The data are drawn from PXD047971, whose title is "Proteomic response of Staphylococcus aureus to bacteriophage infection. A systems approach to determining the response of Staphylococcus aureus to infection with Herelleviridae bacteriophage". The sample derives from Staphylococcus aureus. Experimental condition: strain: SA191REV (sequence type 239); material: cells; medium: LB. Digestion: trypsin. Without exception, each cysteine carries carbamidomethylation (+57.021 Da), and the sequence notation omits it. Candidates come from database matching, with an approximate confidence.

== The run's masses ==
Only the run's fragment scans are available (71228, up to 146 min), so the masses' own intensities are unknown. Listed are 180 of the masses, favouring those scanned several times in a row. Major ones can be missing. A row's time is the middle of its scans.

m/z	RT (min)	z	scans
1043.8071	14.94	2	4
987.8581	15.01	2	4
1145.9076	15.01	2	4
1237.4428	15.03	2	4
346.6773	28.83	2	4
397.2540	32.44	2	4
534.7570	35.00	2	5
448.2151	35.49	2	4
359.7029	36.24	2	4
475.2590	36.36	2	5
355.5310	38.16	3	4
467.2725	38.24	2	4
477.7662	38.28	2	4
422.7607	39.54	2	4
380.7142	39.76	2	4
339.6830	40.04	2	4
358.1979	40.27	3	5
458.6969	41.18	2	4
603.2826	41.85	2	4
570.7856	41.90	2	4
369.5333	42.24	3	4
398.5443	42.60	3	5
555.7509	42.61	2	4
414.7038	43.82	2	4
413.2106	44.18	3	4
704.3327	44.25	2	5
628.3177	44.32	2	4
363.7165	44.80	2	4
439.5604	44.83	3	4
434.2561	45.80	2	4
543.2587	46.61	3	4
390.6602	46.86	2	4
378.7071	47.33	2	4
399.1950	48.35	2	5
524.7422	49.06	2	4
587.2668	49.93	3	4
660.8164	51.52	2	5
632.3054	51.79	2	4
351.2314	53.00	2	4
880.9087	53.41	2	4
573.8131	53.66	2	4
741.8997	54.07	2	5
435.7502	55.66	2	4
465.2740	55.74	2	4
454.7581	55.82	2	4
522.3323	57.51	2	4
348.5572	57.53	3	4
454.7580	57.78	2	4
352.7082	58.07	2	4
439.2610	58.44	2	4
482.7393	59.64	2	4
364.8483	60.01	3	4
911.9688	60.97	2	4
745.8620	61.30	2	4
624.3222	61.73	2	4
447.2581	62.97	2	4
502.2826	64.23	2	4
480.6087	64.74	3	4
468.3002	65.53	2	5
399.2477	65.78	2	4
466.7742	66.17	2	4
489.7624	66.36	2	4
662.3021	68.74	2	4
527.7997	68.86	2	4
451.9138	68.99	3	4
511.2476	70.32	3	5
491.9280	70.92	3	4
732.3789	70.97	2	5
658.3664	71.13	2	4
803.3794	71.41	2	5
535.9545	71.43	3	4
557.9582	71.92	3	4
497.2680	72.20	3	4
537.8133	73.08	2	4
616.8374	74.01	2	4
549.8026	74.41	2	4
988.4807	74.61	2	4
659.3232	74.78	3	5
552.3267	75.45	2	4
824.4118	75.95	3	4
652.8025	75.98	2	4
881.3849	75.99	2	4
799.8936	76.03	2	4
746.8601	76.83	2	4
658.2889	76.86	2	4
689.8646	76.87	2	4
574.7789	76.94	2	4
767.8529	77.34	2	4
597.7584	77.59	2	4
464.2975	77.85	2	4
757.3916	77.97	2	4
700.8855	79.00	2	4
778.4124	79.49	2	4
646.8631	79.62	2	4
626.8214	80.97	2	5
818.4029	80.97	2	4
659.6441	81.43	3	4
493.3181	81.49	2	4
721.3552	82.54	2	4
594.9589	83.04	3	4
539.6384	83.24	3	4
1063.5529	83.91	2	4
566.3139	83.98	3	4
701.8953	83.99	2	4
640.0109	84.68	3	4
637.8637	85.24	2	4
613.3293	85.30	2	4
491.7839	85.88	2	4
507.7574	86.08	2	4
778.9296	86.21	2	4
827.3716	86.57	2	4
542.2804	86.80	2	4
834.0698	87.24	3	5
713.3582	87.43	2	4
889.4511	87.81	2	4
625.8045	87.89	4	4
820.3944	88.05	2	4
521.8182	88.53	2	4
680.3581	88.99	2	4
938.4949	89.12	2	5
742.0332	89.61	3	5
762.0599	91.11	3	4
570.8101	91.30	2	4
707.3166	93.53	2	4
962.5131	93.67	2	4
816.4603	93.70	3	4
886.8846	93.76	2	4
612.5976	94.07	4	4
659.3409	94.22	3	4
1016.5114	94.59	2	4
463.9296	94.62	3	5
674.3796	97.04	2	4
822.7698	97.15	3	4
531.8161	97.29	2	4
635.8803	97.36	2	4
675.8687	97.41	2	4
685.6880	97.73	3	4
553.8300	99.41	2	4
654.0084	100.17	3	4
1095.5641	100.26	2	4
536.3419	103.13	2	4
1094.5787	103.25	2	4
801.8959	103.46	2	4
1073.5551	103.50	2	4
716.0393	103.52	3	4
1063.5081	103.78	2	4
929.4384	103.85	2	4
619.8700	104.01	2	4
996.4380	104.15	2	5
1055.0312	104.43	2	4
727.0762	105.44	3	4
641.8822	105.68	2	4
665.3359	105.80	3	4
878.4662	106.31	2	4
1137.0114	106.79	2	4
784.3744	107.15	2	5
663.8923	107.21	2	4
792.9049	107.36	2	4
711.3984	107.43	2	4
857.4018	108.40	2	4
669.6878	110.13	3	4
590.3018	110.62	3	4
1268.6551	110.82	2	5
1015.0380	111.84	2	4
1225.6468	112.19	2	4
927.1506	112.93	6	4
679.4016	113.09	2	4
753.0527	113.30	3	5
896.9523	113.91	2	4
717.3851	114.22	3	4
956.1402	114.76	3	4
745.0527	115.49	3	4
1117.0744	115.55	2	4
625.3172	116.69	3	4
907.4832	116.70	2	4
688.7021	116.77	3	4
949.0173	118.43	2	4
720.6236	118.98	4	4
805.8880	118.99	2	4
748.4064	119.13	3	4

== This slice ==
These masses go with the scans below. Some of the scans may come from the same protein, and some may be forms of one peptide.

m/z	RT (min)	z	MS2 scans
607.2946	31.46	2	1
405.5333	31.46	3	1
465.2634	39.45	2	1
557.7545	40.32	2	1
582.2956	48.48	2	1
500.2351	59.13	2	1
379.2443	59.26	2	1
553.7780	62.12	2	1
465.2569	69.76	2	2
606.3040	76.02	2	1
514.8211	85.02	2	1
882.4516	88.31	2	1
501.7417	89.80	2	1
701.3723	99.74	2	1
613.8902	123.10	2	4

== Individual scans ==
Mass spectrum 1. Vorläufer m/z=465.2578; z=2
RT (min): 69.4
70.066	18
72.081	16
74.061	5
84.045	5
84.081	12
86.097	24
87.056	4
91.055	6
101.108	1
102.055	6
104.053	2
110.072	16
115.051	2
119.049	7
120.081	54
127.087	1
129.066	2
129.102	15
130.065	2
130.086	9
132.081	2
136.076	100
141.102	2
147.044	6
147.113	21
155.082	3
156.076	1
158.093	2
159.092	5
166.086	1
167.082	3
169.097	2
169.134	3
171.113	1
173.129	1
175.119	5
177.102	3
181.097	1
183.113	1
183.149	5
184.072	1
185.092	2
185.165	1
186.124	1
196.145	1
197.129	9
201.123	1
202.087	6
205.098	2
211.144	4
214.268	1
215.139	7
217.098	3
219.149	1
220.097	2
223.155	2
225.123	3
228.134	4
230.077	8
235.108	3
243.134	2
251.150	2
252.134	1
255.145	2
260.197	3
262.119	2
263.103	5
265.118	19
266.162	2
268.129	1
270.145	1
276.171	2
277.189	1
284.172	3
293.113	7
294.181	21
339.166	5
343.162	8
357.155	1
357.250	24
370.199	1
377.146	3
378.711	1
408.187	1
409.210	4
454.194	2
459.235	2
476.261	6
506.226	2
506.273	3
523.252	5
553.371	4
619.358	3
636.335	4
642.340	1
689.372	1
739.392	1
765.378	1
Peptide candidates:
#1 GGFDPVPLK (secure, 99%)
Source protein: Putative membrane protein insertion efficiency factor (SAV1795, P67304)
Fragment assignments: 147.113 y1; 260.197 y2; 357.250 y3; 553.371 y5; 277.189 y5^2; 115.051 b2; 262.119 b3; 377.146 b4; 129.102 y1-H2O; 130.086 y1-NH3; 87.056 a2; 294.181 PVP internal; 409.210 DPVP internal; 70.066 P immonium; 72.081 V immonium; 84.081 K-NH3 immonium; 86.097 L/I immonium; 101.108 K immonium; 120.081 F immonium

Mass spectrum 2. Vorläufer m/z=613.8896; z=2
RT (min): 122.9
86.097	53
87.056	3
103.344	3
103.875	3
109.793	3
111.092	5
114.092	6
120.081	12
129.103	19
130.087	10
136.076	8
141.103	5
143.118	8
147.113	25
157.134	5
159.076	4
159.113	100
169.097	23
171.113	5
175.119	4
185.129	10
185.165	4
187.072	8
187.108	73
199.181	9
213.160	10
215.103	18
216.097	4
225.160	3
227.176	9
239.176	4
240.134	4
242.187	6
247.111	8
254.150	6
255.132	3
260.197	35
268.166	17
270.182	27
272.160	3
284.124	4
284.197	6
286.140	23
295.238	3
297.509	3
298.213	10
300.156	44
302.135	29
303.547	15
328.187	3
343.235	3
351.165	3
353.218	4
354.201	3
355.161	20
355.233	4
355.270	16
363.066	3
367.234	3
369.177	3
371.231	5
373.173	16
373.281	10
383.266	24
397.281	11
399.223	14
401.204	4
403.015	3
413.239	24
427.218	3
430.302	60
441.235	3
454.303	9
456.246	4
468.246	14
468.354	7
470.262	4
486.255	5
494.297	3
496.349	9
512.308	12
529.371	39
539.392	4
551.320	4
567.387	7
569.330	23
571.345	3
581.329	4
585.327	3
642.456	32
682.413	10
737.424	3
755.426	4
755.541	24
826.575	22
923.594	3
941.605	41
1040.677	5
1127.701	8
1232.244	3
Peptide candidates: no confident match

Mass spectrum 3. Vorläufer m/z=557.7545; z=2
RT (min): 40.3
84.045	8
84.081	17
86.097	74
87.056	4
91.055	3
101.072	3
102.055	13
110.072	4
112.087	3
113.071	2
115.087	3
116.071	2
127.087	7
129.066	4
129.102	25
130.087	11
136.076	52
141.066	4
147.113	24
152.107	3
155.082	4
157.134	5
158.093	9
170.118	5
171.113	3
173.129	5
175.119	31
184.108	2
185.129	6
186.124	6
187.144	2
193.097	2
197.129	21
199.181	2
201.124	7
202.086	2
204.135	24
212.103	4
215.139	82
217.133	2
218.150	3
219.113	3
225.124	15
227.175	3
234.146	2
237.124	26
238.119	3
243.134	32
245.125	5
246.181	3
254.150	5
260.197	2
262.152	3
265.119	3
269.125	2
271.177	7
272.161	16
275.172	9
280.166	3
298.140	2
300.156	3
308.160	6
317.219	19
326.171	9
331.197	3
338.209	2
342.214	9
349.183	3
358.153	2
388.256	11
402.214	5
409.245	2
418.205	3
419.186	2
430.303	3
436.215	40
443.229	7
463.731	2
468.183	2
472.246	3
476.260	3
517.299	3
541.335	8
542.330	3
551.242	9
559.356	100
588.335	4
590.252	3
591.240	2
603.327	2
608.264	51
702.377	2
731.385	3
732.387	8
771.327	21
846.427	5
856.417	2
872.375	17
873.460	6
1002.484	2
Peptide candidates:
#1 ELTYGDSSSR (secure, 99%)
Source protein: Peroxide-responsive repressor PerR (perR, Q9RQL3)
Fragment assignments: 175.119 y1; 262.152 y2; 349.183 y3; 436.215 y4; 551.242 y5; 608.264 y6; 771.327 y7; 872.375 y8; 243.134 b2; 158.093 y1-NH3; 245.125 y2-NH3; 418.205 y4-H2O; 419.186 y4-NH3; 590.252 y6-H2O; 591.240 y6-NH3; 225.124 b2-H2O; 326.171 b3-H2O; 102.055 a1; 215.139 a2; 237.124 TY-CO internal; 265.119 TY internal; 84.045 E-H2O immonium; 86.097 L/I immonium; 112.087 R-NH3 immonium; 136.076 Y immonium

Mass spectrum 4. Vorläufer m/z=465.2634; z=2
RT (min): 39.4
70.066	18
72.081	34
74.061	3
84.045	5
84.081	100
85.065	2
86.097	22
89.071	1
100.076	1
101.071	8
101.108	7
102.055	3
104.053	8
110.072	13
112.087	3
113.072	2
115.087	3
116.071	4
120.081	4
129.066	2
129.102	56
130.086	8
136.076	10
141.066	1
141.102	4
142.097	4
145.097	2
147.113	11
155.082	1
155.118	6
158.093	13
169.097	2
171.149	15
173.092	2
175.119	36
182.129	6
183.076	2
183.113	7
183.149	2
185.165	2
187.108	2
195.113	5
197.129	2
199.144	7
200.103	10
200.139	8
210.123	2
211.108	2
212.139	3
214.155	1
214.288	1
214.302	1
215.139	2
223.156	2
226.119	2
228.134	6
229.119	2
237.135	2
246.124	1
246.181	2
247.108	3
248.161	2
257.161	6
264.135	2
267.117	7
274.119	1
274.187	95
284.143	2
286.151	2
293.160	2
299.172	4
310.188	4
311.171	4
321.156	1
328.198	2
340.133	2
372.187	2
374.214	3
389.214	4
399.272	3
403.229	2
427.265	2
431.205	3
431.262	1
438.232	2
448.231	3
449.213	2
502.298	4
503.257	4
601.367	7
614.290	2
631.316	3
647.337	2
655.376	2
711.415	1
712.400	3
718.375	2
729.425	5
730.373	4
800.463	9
Peptide candidates:
#1 KAQVEAQR (secure, 98%)
Source protein: lysostaphin (SAMEA4552975_02346, A0AAN2D769)
Fragment assignments: 175.119 y1; 374.214 y3; 503.257 y4; 200.139 b2; 328.198 b3; 427.265 b4; 158.093 y1-NH3; 286.151 y2-NH3; 182.129 b2-H2O; 183.113 b2-NH3; 310.188 b3-H2O; 311.171 b3-NH3; 101.108 a1; 399.272 a4; 72.081 V immonium; 84.045 E-H2O immonium; 84.081 K-NH3 immonium; 101.071 Q immonium; 102.055 E immonium; 112.087 R-NH3 immonium

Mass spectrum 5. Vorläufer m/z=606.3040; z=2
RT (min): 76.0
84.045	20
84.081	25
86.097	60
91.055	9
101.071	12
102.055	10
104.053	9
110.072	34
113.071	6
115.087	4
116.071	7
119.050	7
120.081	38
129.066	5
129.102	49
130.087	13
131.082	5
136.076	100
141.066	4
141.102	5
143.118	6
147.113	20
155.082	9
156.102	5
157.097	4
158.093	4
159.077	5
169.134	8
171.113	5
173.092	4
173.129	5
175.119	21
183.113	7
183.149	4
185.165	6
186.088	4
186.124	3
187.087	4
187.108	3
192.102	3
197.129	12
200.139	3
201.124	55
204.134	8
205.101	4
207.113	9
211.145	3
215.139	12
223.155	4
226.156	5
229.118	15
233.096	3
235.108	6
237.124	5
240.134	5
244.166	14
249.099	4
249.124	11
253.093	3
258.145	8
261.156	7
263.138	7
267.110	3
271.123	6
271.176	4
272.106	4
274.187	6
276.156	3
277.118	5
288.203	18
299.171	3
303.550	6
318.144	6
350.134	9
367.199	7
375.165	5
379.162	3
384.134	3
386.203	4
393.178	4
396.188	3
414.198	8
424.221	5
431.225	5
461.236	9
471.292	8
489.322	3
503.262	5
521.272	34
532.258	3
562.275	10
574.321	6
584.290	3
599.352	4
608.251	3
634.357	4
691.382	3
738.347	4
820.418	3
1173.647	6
Peptide candidates:
#1 DIYADIPGYGK (probable, 90%)
Source protein: Regulatory protein MsrR (msrR, Q931S1)
Fragment assignments: 147.113 y1; 204.134 y2; 367.199 y3; 424.221 y4; 521.272 y5; 634.357 y6; 820.418 y8; 229.118 b2; 129.102 y1-H2O; 130.087 y1-NH3; 186.124 y2-H2O; 187.108 y2-NH3; 201.124 a2; 318.144 PGY internal; 350.134 YAD internal; 375.165 PGYG internal; 84.081 K-NH3 immonium; 86.097 L/I immonium; 136.076 Y immonium

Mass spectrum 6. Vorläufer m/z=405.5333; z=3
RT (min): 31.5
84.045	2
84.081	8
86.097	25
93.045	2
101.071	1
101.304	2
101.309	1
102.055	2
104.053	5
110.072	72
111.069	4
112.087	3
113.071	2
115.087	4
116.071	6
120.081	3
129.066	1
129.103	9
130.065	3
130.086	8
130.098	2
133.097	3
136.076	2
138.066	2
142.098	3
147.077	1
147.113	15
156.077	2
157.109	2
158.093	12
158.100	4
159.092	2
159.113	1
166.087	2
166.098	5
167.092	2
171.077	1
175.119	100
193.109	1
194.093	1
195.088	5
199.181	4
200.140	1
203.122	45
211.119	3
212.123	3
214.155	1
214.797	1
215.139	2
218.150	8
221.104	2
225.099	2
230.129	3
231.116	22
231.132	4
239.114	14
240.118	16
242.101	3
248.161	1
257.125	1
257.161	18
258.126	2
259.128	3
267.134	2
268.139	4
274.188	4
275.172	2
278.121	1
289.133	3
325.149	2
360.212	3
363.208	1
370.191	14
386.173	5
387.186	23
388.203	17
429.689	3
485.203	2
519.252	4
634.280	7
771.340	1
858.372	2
Peptide candidates:
#1 IIESHDDTQR isolated at M+1 (secure, 98%)
Source protein: Bacterial protein of uncharacterized function (DUF951) (ACR79_09155, A0A0H2C2Z4)
Fragment assignments: 175.119 y1; 519.252 y4; 634.280 y5; 771.340 y6; 386.173 y6^2; 858.372 y7; 429.689 y7^2; 157.109 y1-H2O; 158.093 y1-NH3; 485.203 y8-H2O^2; 199.181 a2; 225.099 SH internal; 84.045 E-H2O immonium; 86.097 L/I immonium; 101.071 Q immonium; 102.055 E immonium; 110.072 H immonium; 112.087 R-NH3 immonium

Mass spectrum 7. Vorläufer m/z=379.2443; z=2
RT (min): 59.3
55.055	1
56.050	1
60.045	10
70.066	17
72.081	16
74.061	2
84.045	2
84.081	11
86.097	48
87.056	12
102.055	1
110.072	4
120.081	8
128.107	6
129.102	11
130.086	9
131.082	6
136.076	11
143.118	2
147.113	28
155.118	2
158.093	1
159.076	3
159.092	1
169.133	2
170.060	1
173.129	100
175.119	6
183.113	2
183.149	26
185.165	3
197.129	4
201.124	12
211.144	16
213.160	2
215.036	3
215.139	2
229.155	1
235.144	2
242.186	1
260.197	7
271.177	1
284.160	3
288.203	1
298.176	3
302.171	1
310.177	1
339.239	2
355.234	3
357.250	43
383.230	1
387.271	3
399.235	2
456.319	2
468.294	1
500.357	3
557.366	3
Peptide candidates:
#1 SLTVPIK (probable, 95%)
Source protein: Regulatory protein MsrR (msrR, Q931S1)
Fragment assignments: 147.113 y1; 260.197 y2; 357.250 y3; 456.319 y4; 557.366 y5; 201.124 b2; 302.171 b3; 129.102 y1-H2O; 130.086 y1-NH3; 242.186 y2-H2O; 339.239 y3-H2O; 183.113 b2-H2O; 284.160 b3-H2O; 383.230 b4-H2O; 60.045 a1; 173.129 a2; 169.133 VP-CO internal; 183.149 PI-CO internal; 197.129 VP internal; 211.144 PI internal; 215.139 LT internal; 298.176 TVP internal; 70.066 P immonium; 72.081 V immonium; 74.061 T immonium; 84.081 K-NH3 immonium; 86.097 L/I immonium

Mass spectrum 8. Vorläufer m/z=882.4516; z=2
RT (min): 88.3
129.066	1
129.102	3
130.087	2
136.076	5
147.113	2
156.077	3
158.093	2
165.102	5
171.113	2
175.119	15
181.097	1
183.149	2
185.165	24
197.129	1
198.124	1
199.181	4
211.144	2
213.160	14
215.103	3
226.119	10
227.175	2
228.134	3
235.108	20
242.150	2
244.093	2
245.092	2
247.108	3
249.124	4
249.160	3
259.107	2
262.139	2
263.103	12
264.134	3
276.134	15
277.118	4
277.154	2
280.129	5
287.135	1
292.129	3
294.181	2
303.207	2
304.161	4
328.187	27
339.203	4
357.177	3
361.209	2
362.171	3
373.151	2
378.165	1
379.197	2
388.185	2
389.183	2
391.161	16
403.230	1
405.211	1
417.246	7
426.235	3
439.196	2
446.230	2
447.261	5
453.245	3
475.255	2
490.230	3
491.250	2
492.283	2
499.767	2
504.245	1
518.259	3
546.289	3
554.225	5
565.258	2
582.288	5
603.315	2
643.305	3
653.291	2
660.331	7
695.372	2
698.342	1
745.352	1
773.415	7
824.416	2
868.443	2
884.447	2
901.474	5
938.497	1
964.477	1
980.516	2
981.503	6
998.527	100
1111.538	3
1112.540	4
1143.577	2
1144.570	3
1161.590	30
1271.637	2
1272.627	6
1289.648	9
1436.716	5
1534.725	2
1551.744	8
Peptide candidates:
#1 IVDFQYPQLNEIER (secure, 99%)
Source protein: Peroxide-responsive repressor PerR (perR, Q9RQL3)
Fragment assignments: 175.119 y1; 304.161 y2; 417.246 y3; 546.289 y4; 660.331 y5; 773.415 y6; 901.474 y7; 998.527 y8; 499.767 y8^2; 1161.590 y9; 1289.648 y10; 1436.716 y11; 1551.744 y12; 213.160 b2; 328.187 b3; 475.255 b4; 603.315 b5; 158.093 y1-NH3; 287.135 y2-NH3; 643.305 y5-NH3; 884.447 y7-NH3; 980.516 y8-H2O; 981.503 y8-NH3; 491.250 y8-NH3^2; 1143.577 y9-H2O; 1144.570 y9-NH3; 1271.637 y10-H2O; 1272.627 y10-NH3; 1534.725 y12-NH3; 185.165 a2; 447.261 a4; 198.124 PQ-CO internal; 215.103 VD internal; 226.119 PQ internal; 228.134 LN internal; 235.108 DF-CO internal; 242.150 QL internal; 244.093 NE internal; 263.103 DF internal; 264.134 QY-CO internal; 276.134 FQ internal; 292.129 QY internal; 339.203 PQL internal; 357.177 LNE internal; 362.171 VDF internal; 389.183 QYP internal; 391.161 DFQ internal; 439.196 FQY internal; 453.245 PQLN internal; 490.230 VDFQ internal; 554.225 DFQY internal; 582.288 PQLNE internal; 695.372 PQLNEI internal; 136.076 Y immonium

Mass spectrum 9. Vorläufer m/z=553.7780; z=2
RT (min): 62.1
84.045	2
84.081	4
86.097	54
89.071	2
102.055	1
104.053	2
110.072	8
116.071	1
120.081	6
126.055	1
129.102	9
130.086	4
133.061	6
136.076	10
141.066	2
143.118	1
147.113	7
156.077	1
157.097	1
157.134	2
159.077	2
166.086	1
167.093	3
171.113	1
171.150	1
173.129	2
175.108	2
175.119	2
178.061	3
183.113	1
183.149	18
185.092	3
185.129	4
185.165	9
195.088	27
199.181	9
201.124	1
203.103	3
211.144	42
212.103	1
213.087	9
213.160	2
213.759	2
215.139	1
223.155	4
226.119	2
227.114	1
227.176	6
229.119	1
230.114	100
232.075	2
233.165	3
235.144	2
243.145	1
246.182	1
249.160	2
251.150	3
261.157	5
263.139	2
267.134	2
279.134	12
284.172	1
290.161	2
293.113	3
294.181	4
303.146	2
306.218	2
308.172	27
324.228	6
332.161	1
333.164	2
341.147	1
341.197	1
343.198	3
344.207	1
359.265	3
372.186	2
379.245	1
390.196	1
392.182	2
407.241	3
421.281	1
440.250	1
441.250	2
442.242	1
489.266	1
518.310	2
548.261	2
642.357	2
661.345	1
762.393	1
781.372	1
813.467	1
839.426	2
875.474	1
Peptide candidates: not identified

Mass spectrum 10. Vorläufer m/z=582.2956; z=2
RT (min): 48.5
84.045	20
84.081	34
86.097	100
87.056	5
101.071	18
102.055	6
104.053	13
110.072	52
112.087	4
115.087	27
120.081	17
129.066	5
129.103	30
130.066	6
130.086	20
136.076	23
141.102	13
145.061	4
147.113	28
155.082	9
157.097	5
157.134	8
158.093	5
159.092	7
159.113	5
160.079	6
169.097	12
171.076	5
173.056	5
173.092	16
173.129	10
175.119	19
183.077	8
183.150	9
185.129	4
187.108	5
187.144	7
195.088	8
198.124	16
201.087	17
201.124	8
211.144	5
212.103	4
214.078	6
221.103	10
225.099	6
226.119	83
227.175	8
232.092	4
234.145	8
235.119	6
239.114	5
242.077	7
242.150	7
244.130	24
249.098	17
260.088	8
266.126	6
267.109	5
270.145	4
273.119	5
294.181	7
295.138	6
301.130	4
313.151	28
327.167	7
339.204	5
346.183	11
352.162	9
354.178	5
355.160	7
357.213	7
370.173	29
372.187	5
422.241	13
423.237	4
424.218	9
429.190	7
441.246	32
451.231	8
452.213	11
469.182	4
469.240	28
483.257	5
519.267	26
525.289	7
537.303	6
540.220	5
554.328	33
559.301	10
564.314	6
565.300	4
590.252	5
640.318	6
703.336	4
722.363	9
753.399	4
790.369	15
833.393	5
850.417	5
Peptide candidates:
#1 EAIQYHGAFK (secure, 99%)
Source protein: Putative membrane protein insertion efficiency factor (SAV1795, P67304)
Fragment assignments: 147.113 y1; 294.181 y2; 422.241 y4; 559.301 y5; 722.363 y6; 850.417 y7; 201.087 b2; 129.103 y1-H2O; 130.086 y1-NH3; 833.393 y7-NH3; 183.077 b2-H2O; 424.218 b4-H2O; 102.055 a1; 173.092 a2; 266.126 HGA internal; 429.190 QYH internal; 84.045 E-H2O immonium; 84.081 K-NH3 immonium; 86.097 L/I immonium; 101.071 Q immonium; 110.072 H immonium; 120.081 F immonium; 136.076 Y immonium

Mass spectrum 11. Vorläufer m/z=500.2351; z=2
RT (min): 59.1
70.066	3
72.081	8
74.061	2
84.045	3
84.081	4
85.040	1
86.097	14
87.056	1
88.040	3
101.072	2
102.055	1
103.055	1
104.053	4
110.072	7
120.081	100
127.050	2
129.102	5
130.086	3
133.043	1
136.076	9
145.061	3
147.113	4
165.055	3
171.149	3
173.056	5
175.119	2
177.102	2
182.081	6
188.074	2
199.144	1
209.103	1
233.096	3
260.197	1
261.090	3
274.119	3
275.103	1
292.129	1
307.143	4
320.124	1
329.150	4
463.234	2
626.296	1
Peptide candidates:
#1 MEIYGVCK (secure, 99%)
Source protein: Peroxide-responsive repressor PerR (perR, Q9RQL3)
Fragment assignments: 147.113 y1; 307.143 y2; 463.234 y4; 626.296 y5; 261.090 b2; 129.102 y1-H2O; 130.086 y1-NH3; 233.096 a2; 72.081 V immonium; 84.045 E-H2O immonium; 84.081 K-NH3 immonium; 86.097 L/I immonium; 102.055 E immonium; 104.053 M immonium; 133.043 C(cam) immonium; 136.076 Y immonium

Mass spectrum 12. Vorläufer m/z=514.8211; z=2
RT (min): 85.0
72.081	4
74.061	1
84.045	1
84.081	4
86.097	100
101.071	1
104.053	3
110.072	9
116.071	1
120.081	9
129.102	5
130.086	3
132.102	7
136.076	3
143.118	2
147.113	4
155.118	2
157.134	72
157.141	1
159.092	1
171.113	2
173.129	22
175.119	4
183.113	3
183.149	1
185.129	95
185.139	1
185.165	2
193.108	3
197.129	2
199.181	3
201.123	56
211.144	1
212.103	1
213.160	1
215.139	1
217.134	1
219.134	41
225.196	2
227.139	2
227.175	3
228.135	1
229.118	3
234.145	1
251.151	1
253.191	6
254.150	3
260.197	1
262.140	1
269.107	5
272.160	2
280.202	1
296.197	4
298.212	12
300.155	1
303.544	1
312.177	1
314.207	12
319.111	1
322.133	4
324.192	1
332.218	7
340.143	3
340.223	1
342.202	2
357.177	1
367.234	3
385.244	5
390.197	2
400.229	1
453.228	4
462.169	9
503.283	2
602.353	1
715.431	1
Peptide candidates:
#1 ISILVLGADK (secure, 99%)
Source protein: Regulatory protein MsrR (msrR, Q931S1)
Fragment assignments: 147.113 y1; 262.140 y2; 390.197 y4; 503.283 y5; 602.353 y6; 715.431 y7; 201.123 b2; 314.207 b3; 129.102 y1-H2O; 130.086 y1-NH3; 183.113 b2-H2O; 296.197 b3-H2O; 173.129 a2; 357.177 LGAD internal; 72.081 V immonium; 84.081 K-NH3 immonium; 86.097 L/I immonium

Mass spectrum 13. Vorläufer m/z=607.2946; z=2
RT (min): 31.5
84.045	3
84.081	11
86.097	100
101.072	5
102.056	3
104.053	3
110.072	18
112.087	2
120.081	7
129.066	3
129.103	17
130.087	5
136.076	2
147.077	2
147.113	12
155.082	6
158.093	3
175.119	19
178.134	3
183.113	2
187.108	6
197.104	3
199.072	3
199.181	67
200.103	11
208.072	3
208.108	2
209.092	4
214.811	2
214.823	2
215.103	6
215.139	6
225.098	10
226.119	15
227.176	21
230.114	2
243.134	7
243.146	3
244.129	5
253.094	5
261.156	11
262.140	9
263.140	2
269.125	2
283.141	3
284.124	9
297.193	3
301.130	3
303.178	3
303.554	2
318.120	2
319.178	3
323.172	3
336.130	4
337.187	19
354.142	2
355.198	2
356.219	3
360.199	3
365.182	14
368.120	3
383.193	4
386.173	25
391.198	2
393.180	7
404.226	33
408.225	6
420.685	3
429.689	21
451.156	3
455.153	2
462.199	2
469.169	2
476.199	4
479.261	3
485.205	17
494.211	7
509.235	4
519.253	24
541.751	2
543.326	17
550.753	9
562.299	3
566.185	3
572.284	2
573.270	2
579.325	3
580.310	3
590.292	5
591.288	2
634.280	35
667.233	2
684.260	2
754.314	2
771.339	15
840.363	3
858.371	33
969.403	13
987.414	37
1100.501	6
Peptide candidates:
#1 IIESHDDTQR (secure, 99%)
Source protein: Bacterial protein of uncharacterized function (DUF951) (ACR79_09155, A0A0H2C2Z4)
Fragment assignments: 175.119 y1; 303.178 y2; 404.226 y3; 519.253 y4; 634.280 y5; 771.339 y6; 386.173 y6^2; 858.371 y7; 429.689 y7^2; 987.414 y8; 494.211 y8^2; 1100.501 y9; 550.753 y9^2; 227.176 b2; 356.219 b3; 580.310 b5; 158.093 y1-NH3; 754.314 y6-NH3; 840.363 y7-H2O; 420.685 y7-H2O^2; 969.403 y8-H2O; 485.205 y8-H2O^2; 541.751 y9-H2O^2; 562.299 b5-H2O; 199.181 a2; 197.104 SH-CO internal; 215.139 IE-CO internal; 225.098 SH internal; 230.114 TQ internal; 243.134 IE internal; 253.094 HD internal; 336.130 ESH-H2O internal; 354.142 ESH internal; 368.120 HDD internal; 455.153 SHDD internal; 469.169 ESHD internal; 84.045 E-H2O immonium; 86.097 L/I immonium; 101.072 Q immonium; 102.056 E immonium; 110.072 H immonium; 112.087 R-NH3 immonium

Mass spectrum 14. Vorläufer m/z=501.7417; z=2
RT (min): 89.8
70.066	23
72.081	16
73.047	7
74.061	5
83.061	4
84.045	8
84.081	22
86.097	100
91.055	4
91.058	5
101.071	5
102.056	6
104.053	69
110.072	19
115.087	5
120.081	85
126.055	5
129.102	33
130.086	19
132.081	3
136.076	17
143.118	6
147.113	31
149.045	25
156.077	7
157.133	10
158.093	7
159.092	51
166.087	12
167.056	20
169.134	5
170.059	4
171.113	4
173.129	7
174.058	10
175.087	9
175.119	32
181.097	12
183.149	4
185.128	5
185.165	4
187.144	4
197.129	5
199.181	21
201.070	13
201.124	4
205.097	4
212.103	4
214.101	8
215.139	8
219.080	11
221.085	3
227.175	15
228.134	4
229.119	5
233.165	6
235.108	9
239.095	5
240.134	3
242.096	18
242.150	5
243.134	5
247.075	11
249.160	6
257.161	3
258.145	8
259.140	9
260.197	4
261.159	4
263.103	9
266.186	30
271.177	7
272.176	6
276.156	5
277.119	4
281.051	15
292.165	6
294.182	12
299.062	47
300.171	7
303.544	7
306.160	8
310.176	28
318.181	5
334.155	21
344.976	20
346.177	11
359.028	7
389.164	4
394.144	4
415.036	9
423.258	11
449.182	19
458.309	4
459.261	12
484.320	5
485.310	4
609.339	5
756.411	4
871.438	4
Peptide candidates:
#1 MDFWLYK (secure, 99%)
Source protein: 2-succinylbenzoate--CoA ligase (menE, Q53634)
Fragment assignments: 147.113 y1; 310.176 y2; 423.258 y3; 609.339 y4; 756.411 y5; 871.438 y6; 247.075 b2; 394.144 b3; 129.102 y1-H2O; 130.086 y1-NH3; 292.165 y2-H2O; 219.080 a2; 449.182 DFW internal; 84.081 K-NH3 immonium; 86.097 L/I immonium; 104.053 M immonium; 120.081 F immonium; 136.076 Y immonium; 159.092 W immonium

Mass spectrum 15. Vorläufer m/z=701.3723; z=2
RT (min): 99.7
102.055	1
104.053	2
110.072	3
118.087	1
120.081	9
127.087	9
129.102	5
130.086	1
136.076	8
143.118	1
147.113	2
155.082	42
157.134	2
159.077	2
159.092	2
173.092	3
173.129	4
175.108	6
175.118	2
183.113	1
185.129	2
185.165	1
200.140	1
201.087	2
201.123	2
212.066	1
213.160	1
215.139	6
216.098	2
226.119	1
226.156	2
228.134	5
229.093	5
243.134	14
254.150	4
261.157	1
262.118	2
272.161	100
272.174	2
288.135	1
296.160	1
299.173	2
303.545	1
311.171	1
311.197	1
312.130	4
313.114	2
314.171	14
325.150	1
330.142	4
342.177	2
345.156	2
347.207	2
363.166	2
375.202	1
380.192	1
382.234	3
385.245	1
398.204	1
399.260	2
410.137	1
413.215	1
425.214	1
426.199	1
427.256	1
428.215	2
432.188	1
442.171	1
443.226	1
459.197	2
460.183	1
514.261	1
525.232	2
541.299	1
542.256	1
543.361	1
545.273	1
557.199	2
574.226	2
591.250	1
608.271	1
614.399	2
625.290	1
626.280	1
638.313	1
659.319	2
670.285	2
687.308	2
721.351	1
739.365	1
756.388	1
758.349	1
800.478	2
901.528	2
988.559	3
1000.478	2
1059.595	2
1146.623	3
Peptide candidates: no reliable match

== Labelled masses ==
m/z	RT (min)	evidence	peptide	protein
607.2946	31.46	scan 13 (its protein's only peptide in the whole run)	IIESHDDTQR	Bacterial protein of uncharacterized function (DUF951) (A0A0H2C2Z4) (rests on one peptide)
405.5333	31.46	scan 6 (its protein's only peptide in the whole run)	IIESHDDTQR isolated at M+1	Bacterial protein of uncharacterized function (DUF951) (A0A0H2C2Z4) (rests on one peptide)
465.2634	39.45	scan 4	KAQVEAQR	lysostaphin (A0AAN2D769)
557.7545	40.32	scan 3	ELTYGDSSSR	perR
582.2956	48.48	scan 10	EAIQYHGAFK	SAV1795
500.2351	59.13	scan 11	MEIYGVCK	perR
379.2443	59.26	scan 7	SLTVPIK	msrR
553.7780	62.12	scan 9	unlabelled	-
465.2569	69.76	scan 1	GGFDPVPLK	SAV1795
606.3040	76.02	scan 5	DIYADIPGYGK	msrR
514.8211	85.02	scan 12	ISILVLGADK	msrR
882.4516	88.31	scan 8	IVDFQYPQLNEIER	perR
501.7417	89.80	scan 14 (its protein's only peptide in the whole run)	MDFWLYK	menE (rests on one peptide)
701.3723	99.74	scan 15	unlabelled	-
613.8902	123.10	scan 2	unlabelled	-

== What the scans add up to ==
- Scans 1 and 10: 2 peptides of Putative membrane protein insertion efficiency factor (SAV1795, P67304). These scans cover residues 36-45 and 63-71 of its 85 residues.
- Scans 3, 8 and 11: 3 peptides of Peroxide-responsive repressor PerR (perR, Q9RQL3). These scans cover residues 80-89, 108-121 and 136-143 of its 148 residues.
- Scans 5, 7 and 12: 3 peptides of Regulatory protein MsrR (msrR, Q931S1). These scans cover residues 83-92, 123-133 and 288-294 of its 327 residues.